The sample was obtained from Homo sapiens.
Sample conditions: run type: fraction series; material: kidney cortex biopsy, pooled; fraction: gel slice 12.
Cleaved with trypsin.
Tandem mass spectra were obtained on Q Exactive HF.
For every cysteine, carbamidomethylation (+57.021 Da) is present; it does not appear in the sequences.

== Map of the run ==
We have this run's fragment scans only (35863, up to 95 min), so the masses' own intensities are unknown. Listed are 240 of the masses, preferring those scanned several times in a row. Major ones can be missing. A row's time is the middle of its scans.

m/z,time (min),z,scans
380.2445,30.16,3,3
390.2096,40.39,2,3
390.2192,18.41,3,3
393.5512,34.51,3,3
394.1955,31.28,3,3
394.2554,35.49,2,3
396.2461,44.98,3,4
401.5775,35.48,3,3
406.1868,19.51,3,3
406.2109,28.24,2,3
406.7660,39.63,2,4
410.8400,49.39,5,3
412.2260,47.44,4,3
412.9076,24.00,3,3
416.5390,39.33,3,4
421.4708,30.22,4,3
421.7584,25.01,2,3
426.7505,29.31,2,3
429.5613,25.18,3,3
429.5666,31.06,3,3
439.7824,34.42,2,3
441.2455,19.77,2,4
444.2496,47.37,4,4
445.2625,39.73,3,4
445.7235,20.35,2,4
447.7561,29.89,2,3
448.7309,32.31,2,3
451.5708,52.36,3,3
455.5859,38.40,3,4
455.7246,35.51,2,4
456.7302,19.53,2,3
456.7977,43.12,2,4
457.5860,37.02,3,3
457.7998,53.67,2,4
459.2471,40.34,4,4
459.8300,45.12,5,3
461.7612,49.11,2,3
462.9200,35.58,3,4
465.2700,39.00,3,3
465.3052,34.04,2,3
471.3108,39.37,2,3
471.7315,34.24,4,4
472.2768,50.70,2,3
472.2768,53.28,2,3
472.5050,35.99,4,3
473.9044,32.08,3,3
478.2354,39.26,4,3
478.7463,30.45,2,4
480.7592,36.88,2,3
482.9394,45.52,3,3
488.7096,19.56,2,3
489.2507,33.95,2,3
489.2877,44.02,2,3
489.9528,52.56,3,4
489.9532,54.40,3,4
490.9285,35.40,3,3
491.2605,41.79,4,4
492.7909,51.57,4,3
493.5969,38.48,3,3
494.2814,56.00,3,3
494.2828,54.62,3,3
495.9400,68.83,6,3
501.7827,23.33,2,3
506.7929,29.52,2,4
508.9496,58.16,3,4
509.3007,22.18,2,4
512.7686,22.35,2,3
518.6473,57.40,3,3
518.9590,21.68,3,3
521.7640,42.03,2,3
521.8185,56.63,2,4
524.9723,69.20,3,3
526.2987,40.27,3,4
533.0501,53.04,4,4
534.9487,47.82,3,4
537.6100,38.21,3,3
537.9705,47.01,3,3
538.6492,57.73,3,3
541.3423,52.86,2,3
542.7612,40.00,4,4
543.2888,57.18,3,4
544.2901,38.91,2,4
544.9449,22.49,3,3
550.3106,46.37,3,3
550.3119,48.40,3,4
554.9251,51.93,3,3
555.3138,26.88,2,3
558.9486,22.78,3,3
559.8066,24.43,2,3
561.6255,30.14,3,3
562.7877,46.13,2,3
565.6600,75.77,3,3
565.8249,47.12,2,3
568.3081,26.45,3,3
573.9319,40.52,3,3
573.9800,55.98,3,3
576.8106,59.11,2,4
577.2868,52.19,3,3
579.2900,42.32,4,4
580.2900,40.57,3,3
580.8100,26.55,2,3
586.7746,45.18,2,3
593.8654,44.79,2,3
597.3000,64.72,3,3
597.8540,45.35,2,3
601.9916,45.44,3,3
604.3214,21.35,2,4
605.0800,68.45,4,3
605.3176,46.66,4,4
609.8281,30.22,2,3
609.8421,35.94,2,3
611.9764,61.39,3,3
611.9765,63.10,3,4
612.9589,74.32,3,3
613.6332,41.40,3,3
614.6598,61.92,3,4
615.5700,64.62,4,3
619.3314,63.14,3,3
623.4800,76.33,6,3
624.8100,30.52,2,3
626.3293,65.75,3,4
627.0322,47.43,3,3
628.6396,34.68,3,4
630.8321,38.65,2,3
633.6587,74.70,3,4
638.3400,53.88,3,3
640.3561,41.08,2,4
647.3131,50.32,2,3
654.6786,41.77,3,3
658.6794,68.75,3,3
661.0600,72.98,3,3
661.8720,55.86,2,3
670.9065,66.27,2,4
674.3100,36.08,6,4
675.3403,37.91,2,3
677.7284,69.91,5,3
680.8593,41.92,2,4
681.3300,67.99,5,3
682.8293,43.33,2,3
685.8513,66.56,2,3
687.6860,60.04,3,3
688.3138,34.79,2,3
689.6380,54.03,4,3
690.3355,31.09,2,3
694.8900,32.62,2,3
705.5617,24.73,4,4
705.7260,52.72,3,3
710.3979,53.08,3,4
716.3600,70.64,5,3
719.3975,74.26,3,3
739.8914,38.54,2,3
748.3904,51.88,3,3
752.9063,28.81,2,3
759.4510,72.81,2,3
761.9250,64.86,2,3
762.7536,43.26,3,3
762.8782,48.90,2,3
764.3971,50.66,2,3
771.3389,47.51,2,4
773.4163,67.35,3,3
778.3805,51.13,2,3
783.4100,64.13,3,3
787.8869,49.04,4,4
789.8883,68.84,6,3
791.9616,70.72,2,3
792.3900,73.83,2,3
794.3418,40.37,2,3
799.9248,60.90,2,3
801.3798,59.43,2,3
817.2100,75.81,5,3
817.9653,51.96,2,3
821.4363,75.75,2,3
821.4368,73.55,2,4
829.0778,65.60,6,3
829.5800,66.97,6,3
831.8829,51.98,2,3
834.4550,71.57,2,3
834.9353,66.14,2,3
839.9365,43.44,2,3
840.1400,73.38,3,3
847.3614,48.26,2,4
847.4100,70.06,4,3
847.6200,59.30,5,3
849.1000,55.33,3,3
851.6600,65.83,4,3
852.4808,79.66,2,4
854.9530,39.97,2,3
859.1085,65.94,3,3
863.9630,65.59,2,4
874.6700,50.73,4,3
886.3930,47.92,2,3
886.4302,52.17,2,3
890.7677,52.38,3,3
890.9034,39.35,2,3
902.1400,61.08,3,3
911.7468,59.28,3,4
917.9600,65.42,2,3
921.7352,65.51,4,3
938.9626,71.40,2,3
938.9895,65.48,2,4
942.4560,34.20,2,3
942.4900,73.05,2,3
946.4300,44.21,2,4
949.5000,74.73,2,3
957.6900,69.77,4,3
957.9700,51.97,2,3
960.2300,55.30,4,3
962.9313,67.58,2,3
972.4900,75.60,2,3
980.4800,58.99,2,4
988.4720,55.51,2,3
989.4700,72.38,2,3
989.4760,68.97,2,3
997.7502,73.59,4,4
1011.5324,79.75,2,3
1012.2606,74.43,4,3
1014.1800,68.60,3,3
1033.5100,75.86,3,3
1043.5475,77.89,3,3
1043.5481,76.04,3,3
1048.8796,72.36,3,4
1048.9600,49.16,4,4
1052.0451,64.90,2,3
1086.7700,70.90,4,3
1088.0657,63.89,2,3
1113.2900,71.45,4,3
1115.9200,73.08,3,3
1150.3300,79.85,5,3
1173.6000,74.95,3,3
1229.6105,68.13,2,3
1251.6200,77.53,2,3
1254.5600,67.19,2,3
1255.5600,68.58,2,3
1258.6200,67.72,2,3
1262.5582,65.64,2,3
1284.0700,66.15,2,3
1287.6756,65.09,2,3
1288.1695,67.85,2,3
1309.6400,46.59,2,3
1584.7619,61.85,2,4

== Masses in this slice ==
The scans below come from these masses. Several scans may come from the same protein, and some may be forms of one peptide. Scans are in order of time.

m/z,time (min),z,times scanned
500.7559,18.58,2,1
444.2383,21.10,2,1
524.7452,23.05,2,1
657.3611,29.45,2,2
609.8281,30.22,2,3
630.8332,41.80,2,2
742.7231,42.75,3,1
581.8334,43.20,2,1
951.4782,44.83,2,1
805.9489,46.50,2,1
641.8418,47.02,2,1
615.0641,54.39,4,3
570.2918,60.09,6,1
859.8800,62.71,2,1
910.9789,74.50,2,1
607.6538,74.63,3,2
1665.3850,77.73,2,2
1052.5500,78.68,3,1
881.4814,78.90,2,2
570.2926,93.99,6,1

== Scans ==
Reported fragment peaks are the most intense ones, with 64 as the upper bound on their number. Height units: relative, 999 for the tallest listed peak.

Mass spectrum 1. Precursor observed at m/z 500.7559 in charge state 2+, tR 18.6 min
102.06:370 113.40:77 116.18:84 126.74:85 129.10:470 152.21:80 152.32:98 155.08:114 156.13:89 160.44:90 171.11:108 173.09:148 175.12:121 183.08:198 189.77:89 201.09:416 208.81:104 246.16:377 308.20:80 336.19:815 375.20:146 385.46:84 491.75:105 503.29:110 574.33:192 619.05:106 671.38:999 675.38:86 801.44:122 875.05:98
What each peak is: 102.06 = a1, 173.09 = a2, 175.12 = y1, 183.08 = b2-H2O, 201.09 = b2, 246.16 = y2, 336.19 = y6^2+, 375.20 = y3, 491.75 = precursor-H2O^2+, 503.29 = y4, 574.33 = y5, 671.38 = y6
Possible sequences:
- EAEPAKEAR - very strong
From: Nischarin (NISCH, Q9Y2I1)

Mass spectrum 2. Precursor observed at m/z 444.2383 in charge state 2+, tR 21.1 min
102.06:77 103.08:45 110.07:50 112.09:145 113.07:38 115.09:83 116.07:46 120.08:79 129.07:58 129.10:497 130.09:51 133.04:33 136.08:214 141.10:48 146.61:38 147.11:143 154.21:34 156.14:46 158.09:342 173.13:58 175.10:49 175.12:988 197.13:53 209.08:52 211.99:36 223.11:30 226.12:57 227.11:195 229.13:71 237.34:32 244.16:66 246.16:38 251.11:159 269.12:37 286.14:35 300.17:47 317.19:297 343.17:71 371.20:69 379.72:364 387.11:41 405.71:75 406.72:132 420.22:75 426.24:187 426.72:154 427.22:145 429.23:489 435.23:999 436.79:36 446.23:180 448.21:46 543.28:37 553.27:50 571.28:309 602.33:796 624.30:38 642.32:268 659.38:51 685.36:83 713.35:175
What each peak is: 102.06 = a1, 112.09 = R-NH3 immonium, 158.09 = y1-NH3, 175.12 = y1, 229.13 = y2-NH3, 246.16 = y2, 269.12 = b2-NH3, 286.14 = b5^2+, 300.17 = y3-NH3, 317.19 = y3, 343.17 = b3, 371.20 = y7-NH3^2+, 379.72 = y7^2+, 435.23 = precursor-H2O^2+, 446.23 = y4, 553.27 = b5-H2O, 571.28 = b5, 602.33 = y6, 624.30 = b6-H2O, 642.32 = b6, 685.36 = a7, 713.35 = b7
Possible sequences:
- [+42.0106]-SRGVEAAR - strong
From: Glucose-6-phosphate isomerase (GPI, P06744)

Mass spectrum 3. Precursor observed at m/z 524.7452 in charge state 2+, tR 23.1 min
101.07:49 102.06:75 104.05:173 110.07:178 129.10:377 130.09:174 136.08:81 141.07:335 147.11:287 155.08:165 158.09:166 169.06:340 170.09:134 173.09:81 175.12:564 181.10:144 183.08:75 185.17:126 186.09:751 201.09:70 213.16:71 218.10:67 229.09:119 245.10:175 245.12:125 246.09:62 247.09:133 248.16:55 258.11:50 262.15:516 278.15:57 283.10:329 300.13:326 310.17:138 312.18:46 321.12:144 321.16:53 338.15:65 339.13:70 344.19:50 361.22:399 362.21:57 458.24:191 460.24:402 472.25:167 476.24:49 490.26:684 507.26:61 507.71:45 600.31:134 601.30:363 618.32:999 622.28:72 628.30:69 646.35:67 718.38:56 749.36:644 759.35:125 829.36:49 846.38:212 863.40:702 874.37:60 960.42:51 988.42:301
What each peak is: 101.07 = Q immonium, 102.06 = E immonium, 104.05 = M immonium, 158.09 = a2, 169.06 = b2-NH3, 175.12 = y1, 186.09 = b2, 229.09 = int(NN), 245.12 = y2-NH3, 258.11 = int(QE), 262.15 = y2, 283.10 = b3-NH3, 300.13 = b3, 344.19 = y3-NH3, 361.22 = y3, 472.25 = y4-H2O, 490.26 = y4, 600.31 = y5-H2O, 601.30 = y5-NH3, 618.32 = y5, 749.36 = y6, 846.38 = y7-NH3, 863.40 = y7, 874.37 = b8, 960.42 = y8-NH3
Possible sequences:
- ANNMQEVSR - very strong
From: Mitochondrial disaggregase (CLPB, Q9H078)

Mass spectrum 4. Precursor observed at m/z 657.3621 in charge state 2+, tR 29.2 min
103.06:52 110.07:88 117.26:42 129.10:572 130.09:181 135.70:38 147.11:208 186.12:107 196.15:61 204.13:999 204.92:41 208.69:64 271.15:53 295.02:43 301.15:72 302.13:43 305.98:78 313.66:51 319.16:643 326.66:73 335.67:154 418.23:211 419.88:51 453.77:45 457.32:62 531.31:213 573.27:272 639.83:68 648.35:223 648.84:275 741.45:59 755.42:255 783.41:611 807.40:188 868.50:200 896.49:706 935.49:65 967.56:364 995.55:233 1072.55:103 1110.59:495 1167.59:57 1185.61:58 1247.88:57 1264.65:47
What each peak is: 129.10 = y1-H2O, 130.09 = y1-NH3, 147.11 = y1, 186.12 = y2-H2O, 204.13 = y2, 271.15 = b2, 301.15 = y3-H2O, 302.13 = y3-NH3, 319.16 = y3, 326.66 = b6-H2O^2+, 335.67 = b6^2+, 418.23 = y4, 531.31 = y5, 573.27 = b5, 648.35 = precursor-H2O^2+, 648.84 = precursor-NH3^2+, 741.45 = y7, 755.42 = a7, 783.41 = b7, 868.50 = a8, 896.49 = b8, 967.56 = a9, 995.55 = b9, 1110.59 = b10, 1167.59 = b11
Possible sequences:
- NRSNTPILVDGK - very strong
From: Glucose-6-phosphate isomerase (GPI, P06744)

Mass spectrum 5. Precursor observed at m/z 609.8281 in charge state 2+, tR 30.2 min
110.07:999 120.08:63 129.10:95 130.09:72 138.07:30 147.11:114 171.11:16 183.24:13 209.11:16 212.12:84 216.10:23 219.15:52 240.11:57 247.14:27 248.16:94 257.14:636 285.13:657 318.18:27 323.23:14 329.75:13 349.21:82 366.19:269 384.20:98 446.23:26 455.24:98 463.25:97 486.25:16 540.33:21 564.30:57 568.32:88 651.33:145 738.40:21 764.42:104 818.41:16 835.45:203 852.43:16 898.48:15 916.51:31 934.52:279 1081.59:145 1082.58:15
What each peak is: 110.07 = H immonium, 120.08 = F immonium, 129.10 = y1-H2O, 130.09 = y1-NH3, 147.11 = y1, 171.11 = int(VA), 216.10 = int(TN), 219.15 = int(FV-CO), 247.14 = int(FV), 248.16 = y2, 257.14 = a2, 285.13 = b2, 318.18 = int(FVA), 349.21 = y3, 366.19 = b3-H2O, 384.20 = b3, 446.23 = y4-NH3, 455.24 = b4, 463.25 = y4, 486.25 = b9^2+, 540.33 = a5, 564.30 = y5, 568.32 = b5, 651.33 = y6, 738.40 = b7-H2O, 764.42 = y7, 818.41 = y8-NH3, 835.45 = y8, 852.43 = b8-H2O, 916.51 = y9-H2O, 934.52 = y9, 1081.59 = y10
Possible sequences:
- HFVALSTNTTK - very strong
From: Glucose-6-phosphate isomerase (GPI, P06744)

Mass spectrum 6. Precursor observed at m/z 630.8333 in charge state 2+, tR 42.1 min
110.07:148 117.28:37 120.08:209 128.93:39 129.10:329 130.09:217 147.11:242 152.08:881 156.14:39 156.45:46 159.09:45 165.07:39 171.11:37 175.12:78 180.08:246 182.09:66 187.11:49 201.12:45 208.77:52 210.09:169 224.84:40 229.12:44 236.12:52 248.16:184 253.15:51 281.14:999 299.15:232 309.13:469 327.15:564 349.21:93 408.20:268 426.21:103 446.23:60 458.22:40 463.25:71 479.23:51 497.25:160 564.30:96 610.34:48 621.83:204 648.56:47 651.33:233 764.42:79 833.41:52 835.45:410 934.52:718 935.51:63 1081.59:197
Against scan 5, the neutral mass is about 42.01 Da heavier. Shared peaks include that scan's y3, y4, y5, y6, y7, y8, y9 and y10. Moved by the same mass: scan 5's b2 to 327.15, b3 to 426.21, b4 to 497.25, b5 to 610.34.
What each peak is: 110.07 = H immonium, 120.08 = F immonium, 129.10 = y1-H2O, 130.09 = y1-NH3, 147.11 = y1, 152.08 = a1, 171.11 = int(VA), 180.08 = b1, 201.12 = int(LS), 248.16 = y2, 299.15 = a2, 309.13 = b2-H2O, 327.15 = b2, 349.21 = y3, 408.20 = b3-H2O, 426.21 = b3, 446.23 = y4-NH3, 463.25 = y4, 497.25 = b4, 564.30 = y5, 610.34 = b5, 621.83 = precursor-H2O^2+, 651.33 = y6, 764.42 = y7, 835.45 = y8, 934.52 = y9, 1081.59 = y10
Possible sequences:
- [+42.0106]-HFVALSTNTTK - strong
From: Glucose-6-phosphate isomerase (GPI, P06744)

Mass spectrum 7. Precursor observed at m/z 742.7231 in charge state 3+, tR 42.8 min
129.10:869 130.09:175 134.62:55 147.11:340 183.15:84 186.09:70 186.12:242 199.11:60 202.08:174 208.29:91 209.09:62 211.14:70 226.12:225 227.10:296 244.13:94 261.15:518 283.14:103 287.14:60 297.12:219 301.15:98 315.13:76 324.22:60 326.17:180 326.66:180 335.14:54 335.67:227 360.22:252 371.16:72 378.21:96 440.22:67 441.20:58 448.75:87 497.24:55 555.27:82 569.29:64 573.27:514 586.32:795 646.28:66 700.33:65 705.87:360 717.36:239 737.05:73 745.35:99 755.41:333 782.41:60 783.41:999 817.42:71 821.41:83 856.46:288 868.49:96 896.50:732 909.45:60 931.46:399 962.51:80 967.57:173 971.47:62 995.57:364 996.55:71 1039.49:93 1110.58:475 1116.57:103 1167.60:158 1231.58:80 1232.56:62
Against scan 4, this peptide measures about 912.44 Da heavier. Recurring here: that scan's b5, b6^2+, b7, b8, b9, b10, b11 and y1. Moved by the same mass: that scan's y2 to 1116.57 (y10 here), y3 to 1231.58 (y11 here).
What each peak is: 129.10 = y1-H2O, 130.09 = y1-NH3, 147.11 = y1, 183.15 = int(PI-CO), 186.12 = int(GK), 199.11 = int(TP), 202.08 = int(SN), 209.09 = int(PE-H2O), 211.14 = int(PI), 227.10 = int(PE), 244.13 = y2-NH3, 261.15 = y2, 287.14 = b5^2+, 301.15 = int(DGK), 326.17 = int(PEV), 326.66 = b6-H2O^2+, 335.67 = b6^2+, 360.22 = y3, 448.75 = b8^2+, 555.27 = b5-H2O, 569.29 = y5-NH3, 573.27 = b5, 586.32 = y5, 700.33 = y6-NH3, 705.87 = b13^2+, 717.36 = y6, 737.05 = precursor-NH3^3+, 755.41 = b14^2+, 783.41 = b7, 896.50 = b8, 931.46 = y8, 967.57 = a9, 995.57 = b9, 1110.58 = b10, 1116.57 = y10, 1167.60 = b11, 1231.58 = y11
Possible sequences:
- NRSNTPILVDGKDVMPEVNK - very strong
From: Glucose-6-phosphate isomerase (GPI, P06744)

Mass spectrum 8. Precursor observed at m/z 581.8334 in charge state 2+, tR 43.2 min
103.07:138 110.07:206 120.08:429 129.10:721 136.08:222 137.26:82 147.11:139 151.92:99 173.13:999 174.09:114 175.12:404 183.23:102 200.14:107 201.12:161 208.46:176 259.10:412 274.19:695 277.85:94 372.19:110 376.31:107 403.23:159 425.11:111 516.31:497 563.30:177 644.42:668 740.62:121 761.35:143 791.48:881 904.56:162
What each peak is: 120.08 = F immonium, 175.12 = y1, 259.10 = b3, 274.19 = y2, 372.19 = b4, 403.23 = y3, 516.31 = y4, 644.42 = y5, 791.48 = y6, 904.56 = y7
Possible sequences:
- GSNLFKLEVR - very strong
From: Beta-glucuronidase (GUSB, P08236)

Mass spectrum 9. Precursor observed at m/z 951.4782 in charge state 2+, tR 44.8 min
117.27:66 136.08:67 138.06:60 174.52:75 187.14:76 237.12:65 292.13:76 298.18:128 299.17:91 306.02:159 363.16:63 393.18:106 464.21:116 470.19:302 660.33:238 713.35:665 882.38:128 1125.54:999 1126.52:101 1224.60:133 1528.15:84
What each peak is: 136.08 = Y immonium, 187.14 = a2, 292.13 = int(YQ), 298.18 = b3-H2O, 299.17 = int(QAV), 363.16 = int(YQA), 393.18 = int(TYQ), 464.21 = int(TYQA), 470.19 = int(PNEE), 660.33 = b6-H2O, 713.35 = y6, 1125.54 = y10, 1224.60 = y11
Possible sequences:
- TITYQAVPSEVPNEEPK - weak
From: Eukaryotic translation initiation factor 2A (EIF2A, Q9BY44), if the peptide is right

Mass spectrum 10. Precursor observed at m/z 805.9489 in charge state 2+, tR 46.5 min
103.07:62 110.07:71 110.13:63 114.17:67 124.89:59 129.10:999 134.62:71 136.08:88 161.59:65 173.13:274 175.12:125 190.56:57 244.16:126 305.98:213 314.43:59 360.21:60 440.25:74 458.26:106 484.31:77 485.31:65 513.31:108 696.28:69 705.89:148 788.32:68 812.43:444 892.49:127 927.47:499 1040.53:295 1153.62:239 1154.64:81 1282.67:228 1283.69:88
What each peak is: 173.13 = a2, 175.12 = y1, 440.25 = b4-H2O, 458.26 = b4, 484.31 = int(KELL), 513.31 = y4, 705.89 = y13^2+, 812.43 = y8, 927.47 = y9, 1040.53 = y10, 1153.62 = y11, 1282.67 = y12
Possible sequences:
- TVKELLDGGANPLQR - very strong
From: Mitochondrial disaggregase (CLPB, Q9H078)

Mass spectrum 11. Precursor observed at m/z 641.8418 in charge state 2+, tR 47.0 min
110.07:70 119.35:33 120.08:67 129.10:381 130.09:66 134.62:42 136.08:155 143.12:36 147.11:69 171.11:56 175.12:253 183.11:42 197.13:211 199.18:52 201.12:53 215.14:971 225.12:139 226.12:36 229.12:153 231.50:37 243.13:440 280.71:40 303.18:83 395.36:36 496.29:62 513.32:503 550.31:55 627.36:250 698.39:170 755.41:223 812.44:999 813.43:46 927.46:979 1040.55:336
Compared with scan 10, the neutral mass is about 328.21 Da lighter. Shared peaks include that scan's y1, y4, y8, y9 and y10.
What each peak is: 175.12 = y1, 201.12 = int(LD-CO), 215.14 = a2, 225.12 = b2-H2O, 229.12 = int(LD), 243.13 = b2, 303.18 = y2, 496.29 = y4-NH3, 513.32 = y4, 627.36 = y5, 698.39 = y6, 755.41 = y7, 812.44 = y8, 927.46 = y9, 1040.55 = y10
Possible sequences:
- ELLDGGANPLQR - very strong
From: Mitochondrial disaggregase (CLPB, Q9H078)

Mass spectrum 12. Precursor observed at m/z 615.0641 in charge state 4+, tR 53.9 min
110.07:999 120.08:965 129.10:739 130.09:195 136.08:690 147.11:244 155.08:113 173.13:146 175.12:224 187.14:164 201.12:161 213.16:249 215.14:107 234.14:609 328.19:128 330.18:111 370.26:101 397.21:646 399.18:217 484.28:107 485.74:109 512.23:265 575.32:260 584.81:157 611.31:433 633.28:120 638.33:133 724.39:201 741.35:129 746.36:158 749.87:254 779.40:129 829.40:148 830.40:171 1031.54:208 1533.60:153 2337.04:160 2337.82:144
What each peak is: 110.07 = H immonium, 120.08 = F immonium, 129.10 = y1-H2O, 130.09 = y1-NH3, 136.08 = Y immonium, 147.11 = y1, 173.13 = int(SL-CO), 187.14 = int(LT-CO), 201.12 = int(SL), 213.16 = int(LV), 215.14 = int(LT), 234.14 = y2, 328.19 = int(LVD), 397.21 = y3, 399.18 = b3, 512.23 = y4, 584.81 = y10^2+, 611.31 = y5, 633.28 = b5, 724.39 = y6, 746.36 = b6, 829.40 = b7-H2O, 1031.54 = y9
Possible sequences:
- FNHFSLTLNTNHGHILVDYSK - very strong
From: Glucose-6-phosphate isomerase (GPI, P06744)

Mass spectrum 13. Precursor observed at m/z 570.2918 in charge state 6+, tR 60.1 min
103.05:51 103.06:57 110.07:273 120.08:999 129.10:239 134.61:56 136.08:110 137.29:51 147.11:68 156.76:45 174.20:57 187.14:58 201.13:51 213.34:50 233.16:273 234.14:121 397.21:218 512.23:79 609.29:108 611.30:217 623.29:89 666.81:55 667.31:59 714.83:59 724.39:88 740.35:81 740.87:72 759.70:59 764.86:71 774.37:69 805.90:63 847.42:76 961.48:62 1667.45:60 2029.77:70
Against scan 12, the neutral mass is about 959.48 Da heavier. The peaks in common include that scan's y1, y2, y3, y4, y5 and y6.
What each peak is: 110.07 = H immonium, 120.08 = F immonium, 129.10 = y1-H2O, 136.08 = Y immonium, 147.11 = y1, 233.16 = a2, 234.14 = y2, 397.21 = y3, 512.23 = y4, 611.30 = y5, 724.39 = y6
Possible sequences:
- LFDANKDRFNHFSLTLNTNHGHILVDYSK - weak
From: Glucose-6-phosphate isomerase (GPI, P06744), if the peptide is right

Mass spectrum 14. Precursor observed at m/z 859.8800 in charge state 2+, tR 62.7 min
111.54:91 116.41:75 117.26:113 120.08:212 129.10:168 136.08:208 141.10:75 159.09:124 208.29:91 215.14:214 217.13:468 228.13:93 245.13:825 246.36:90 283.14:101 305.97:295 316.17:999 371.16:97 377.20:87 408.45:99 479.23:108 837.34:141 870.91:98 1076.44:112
What each peak is: 120.08 = F immonium, 129.10 = y1-H2O, 136.08 = Y immonium, 217.13 = a2, 245.13 = b2, 316.17 = b3, 479.23 = b4, 837.34 = y8, 1076.44 = y10-NH3
Possible sequences:
- [+26.0157]-FAAYFQQGDMESNGK - weak
From: Glucose-6-phosphate isomerase (GPI, P06744), if the peptide is right

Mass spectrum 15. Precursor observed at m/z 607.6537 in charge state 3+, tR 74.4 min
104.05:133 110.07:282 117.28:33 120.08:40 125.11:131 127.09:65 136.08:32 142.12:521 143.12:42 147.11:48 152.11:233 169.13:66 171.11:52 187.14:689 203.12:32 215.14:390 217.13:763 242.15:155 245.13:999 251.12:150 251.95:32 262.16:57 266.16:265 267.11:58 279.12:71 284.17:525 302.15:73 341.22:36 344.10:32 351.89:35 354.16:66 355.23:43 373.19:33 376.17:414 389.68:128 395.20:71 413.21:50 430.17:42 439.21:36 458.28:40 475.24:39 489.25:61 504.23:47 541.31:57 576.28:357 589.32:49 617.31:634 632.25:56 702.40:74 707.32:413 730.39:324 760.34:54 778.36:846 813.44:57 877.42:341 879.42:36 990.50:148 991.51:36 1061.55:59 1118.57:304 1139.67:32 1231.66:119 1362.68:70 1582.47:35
What each peak is: 104.05 = M immonium, 110.07 = H immonium, 120.08 = F immonium, 136.08 = Y immonium, 143.12 = int(LG-CO), 147.11 = y1, 171.11 = int(LG), 187.14 = a2, 215.14 = b2, 217.13 = int(PF-CO), 242.15 = int(LGA), 245.13 = int(PF), 251.12 = int(FM-CO), 266.16 = y2-H2O, 267.11 = int(EH), 279.12 = int(FM), 284.17 = y2, 302.15 = int(MLG), 341.22 = int(GALV), 354.16 = y5^2+, 355.23 = int(LGAL), 376.17 = int(PFM), 389.68 = y6^2+, 395.20 = y3-H2O, 413.21 = y3, 430.17 = int(YEH), 439.21 = y7^2+, 489.25 = int(PFML), 576.28 = y4, 617.31 = int(PFMLGA), 707.32 = y5, 760.34 = y6-H2O, 778.36 = y6, 877.42 = y7, 990.50 = y8, 1061.55 = y9, 1118.57 = y10, 1231.66 = y11, 1362.68 = y12
Possible sequences:
- LTPFMLGALVAMYEHK - very strong
From: Glucose-6-phosphate isomerase (GPI, P06744)

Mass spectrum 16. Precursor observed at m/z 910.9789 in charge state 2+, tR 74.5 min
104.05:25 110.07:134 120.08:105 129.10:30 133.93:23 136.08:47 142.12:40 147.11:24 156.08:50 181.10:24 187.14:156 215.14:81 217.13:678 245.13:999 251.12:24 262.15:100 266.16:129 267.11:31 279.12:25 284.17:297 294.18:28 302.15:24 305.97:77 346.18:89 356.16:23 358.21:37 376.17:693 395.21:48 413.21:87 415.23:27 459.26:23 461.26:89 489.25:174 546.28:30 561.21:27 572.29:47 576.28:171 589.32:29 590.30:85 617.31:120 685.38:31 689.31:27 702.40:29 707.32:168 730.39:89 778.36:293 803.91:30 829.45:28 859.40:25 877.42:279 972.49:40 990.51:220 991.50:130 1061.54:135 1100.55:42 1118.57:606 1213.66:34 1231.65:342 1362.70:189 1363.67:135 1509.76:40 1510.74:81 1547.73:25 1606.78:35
Same neutral mass as scan 15, at another charge and at about the same time. The peaks in common include scan 15's y5, y6, y7, y8, y9, y10, y11 and y12.
What each peak is: 104.05 = M immonium, 110.07 = H immonium, 120.08 = F immonium, 129.10 = y1-H2O, 136.08 = Y immonium, 147.11 = y1, 187.14 = a2, 215.14 = b2, 217.13 = int(PF-CO), 245.13 = int(PF), 251.12 = int(FM-CO), 266.16 = y2-H2O, 267.11 = int(EH), 279.12 = int(FM), 284.17 = y2, 294.18 = b3-H2O, 302.15 = int(MLG), 346.18 = int(TPF), 376.17 = int(PFM), 395.21 = y3-H2O, 413.21 = y3, 459.26 = b4, 489.25 = int(PFML), 546.28 = int(PFMLG), 572.29 = b5-H2O, 576.28 = y4, 590.30 = b5, 617.31 = int(PFMLGA), 685.38 = b6-H2O, 689.31 = y5-H2O, 707.32 = y5, 778.36 = y6, 803.91 = y14^2+, 877.42 = y7, 972.49 = y8-H2O, 990.51 = y8, 1061.54 = y9, 1100.55 = y10-H2O, 1118.57 = y10, 1213.66 = y11-H2O, 1231.65 = y11, 1362.70 = y12, 1509.76 = y13
Possible sequences:
- LTPFMLGALVAMYEHK - very strong
From: Glucose-6-phosphate isomerase (GPI, P06744)

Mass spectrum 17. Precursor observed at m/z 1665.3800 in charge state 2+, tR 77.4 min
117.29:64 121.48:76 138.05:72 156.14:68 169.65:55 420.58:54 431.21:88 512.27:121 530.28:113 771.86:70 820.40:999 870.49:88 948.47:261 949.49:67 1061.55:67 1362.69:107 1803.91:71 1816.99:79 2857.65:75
What each peak is: 431.21 = b4, 512.27 = b5-H2O, 530.28 = b5, 820.40 = y8, 870.49 = b8, 948.47 = y9, 1362.69 = y13
Possible sequences:
- TITDVINIGIGGSDLGPLMVTEALKPYSSGGPR via the M+1 peak - weak
From: Glucose-6-phosphate isomerase (GPI, P06744), if the peptide is right

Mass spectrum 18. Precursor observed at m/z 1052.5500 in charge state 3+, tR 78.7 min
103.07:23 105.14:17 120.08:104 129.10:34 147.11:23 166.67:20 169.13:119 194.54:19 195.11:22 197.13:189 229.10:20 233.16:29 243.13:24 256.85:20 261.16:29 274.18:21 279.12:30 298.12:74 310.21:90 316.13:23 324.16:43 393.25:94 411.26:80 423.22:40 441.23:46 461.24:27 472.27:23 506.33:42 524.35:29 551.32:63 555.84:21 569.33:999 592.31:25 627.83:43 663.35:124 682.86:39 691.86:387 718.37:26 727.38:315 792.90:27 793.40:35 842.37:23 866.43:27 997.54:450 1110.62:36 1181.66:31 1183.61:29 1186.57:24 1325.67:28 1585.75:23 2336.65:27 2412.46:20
What each peak is: none
Possible sequences: unidentified

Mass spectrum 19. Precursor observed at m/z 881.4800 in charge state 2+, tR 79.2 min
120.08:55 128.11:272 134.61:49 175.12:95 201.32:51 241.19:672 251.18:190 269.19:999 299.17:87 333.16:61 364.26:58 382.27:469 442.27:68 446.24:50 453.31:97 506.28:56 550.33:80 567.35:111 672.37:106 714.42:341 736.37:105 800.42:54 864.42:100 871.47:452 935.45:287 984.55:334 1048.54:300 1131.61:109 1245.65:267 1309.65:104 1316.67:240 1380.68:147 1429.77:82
What each peak is: 120.08 = F immonium, 128.11 = a1, 175.12 = y1, 241.19 = a2, 251.18 = b2-H2O, 269.19 = b2, 299.17 = int(LAN), 333.16 = int(ANF), 364.26 = b3-H2O, 382.27 = b3, 442.27 = y4-CH4SO, 453.31 = b4, 506.28 = y4, 550.33 = b5-NH3, 567.35 = b5, 672.37 = y6-CH4SO, 714.42 = b6, 736.37 = y6, 800.42 = y7-CH4SO, 864.42 = y7, 935.45 = y8, 984.55 = y9-CH4SO, 1048.54 = y9, 1131.61 = y10-CH4SO, 1245.65 = y11-CH4SO, 1309.65 = y11, 1380.68 = y12, 1429.77 = y13-CH4SO
Possible sequences:
- [+42.0106]-ILLANFLAQTEALM[+15.9949]R - strong
From: Glucose-6-phosphate isomerase (GPI, P06744)

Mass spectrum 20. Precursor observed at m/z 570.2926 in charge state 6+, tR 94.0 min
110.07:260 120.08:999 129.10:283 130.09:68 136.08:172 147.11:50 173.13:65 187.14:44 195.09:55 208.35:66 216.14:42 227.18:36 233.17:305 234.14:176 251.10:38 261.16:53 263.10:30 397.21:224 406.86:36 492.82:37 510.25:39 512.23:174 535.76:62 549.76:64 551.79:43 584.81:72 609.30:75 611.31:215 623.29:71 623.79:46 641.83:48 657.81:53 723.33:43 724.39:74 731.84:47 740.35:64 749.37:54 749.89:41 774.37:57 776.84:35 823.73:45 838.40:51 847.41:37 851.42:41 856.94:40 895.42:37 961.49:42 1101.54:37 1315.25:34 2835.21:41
Compared with scan 12, this peptide measures about 959.48 Da heavier. The peaks in common include scan 12's y1, y2, y3, y4, y5, y6 and y10^2+.
What each peak is: 110.07 = H immonium, 120.08 = F immonium, 129.10 = y1-H2O, 130.09 = y1-NH3, 136.08 = Y immonium, 147.11 = y1, 195.09 = int(HG), 216.14 = y2-H2O, 227.18 = int(IL), 233.17 = a2, 234.14 = y2, 251.10 = int(YS), 261.16 = b2, 263.10 = int(FD), 397.21 = y3, 512.23 = y4, 584.81 = y10^2+, 611.31 = y5, 641.83 = y11^2+, 724.39 = y6, 749.37 = y13^2+, 895.42 = b15-NH3^2+
Possible sequences:
- LFDANKDRFNHFSLTLNTNHGHILVDYSK - strong
From: Glucose-6-phosphate isomerase (GPI, P06744)

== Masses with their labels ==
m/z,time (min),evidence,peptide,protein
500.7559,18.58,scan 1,EAEPAKEAR,NISCH
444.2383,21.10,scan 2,[+42.0106]-SRGVEAAR,GPI
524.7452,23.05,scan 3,ANNMQEVSR,CLPB
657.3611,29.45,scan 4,NRSNTPILVDGK,GPI
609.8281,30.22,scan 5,HFVALSTNTTK,GPI
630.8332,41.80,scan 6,[+42.0106]-HFVALSTNTTK,GPI
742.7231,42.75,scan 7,NRSNTPILVDGKDVMPEVNK,GPI
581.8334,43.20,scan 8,GSNLFKLEVR,GUSB
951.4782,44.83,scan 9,TITYQAVPSEVPNEEPK (uncertain),"EIF2A, if the peptide is right"
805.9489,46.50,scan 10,TVKELLDGGANPLQR,CLPB
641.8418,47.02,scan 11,ELLDGGANPLQR,CLPB
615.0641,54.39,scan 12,FNHFSLTLNTNHGHILVDYSK,GPI
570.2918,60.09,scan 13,LFDANKDRFNHFSLTLNTNHGHILVDYSK (uncertain),"GPI, if the peptide is right"
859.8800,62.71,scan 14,[+26.0157]-FAAYFQQGDMESNGK (only a guess),"GPI, if the peptide is right"
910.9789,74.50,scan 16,LTPFMLGALVAMYEHK,GPI
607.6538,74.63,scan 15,LTPFMLGALVAMYEHK,GPI
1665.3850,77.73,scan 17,TITDVINIGIGGSDLGPLMVTEALKPYSSGGPR via the M+1 peak (uncertain),"GPI, if the peptide is right"
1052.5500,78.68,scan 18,no label,-
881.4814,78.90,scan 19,[+42.0106]-ILLANFLAQTEALM[+15.9949]R,GPI
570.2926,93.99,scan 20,LFDANKDRFNHFSLTLNTNHGHILVDYSK,GPI

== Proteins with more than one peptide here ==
- Scans 2, 4, 5, 6, 7, 12, 15, 16, 19 and 20: 8 peptides of Glucose-6-phosphate isomerase (GPI, P06744). These scans cover residues 29-57, 74-81, 105-124, 242-252, 424-438 and 482-497 of its 558 residues. Scans 13, 14 and 17 may belong here too.
- Scans 3, 10 and 11: 3 peptides of Mitochondrial disaggregase (CLPB, Q9H078). These scans cover residues 144-152 and 281-295 of its 707 residues.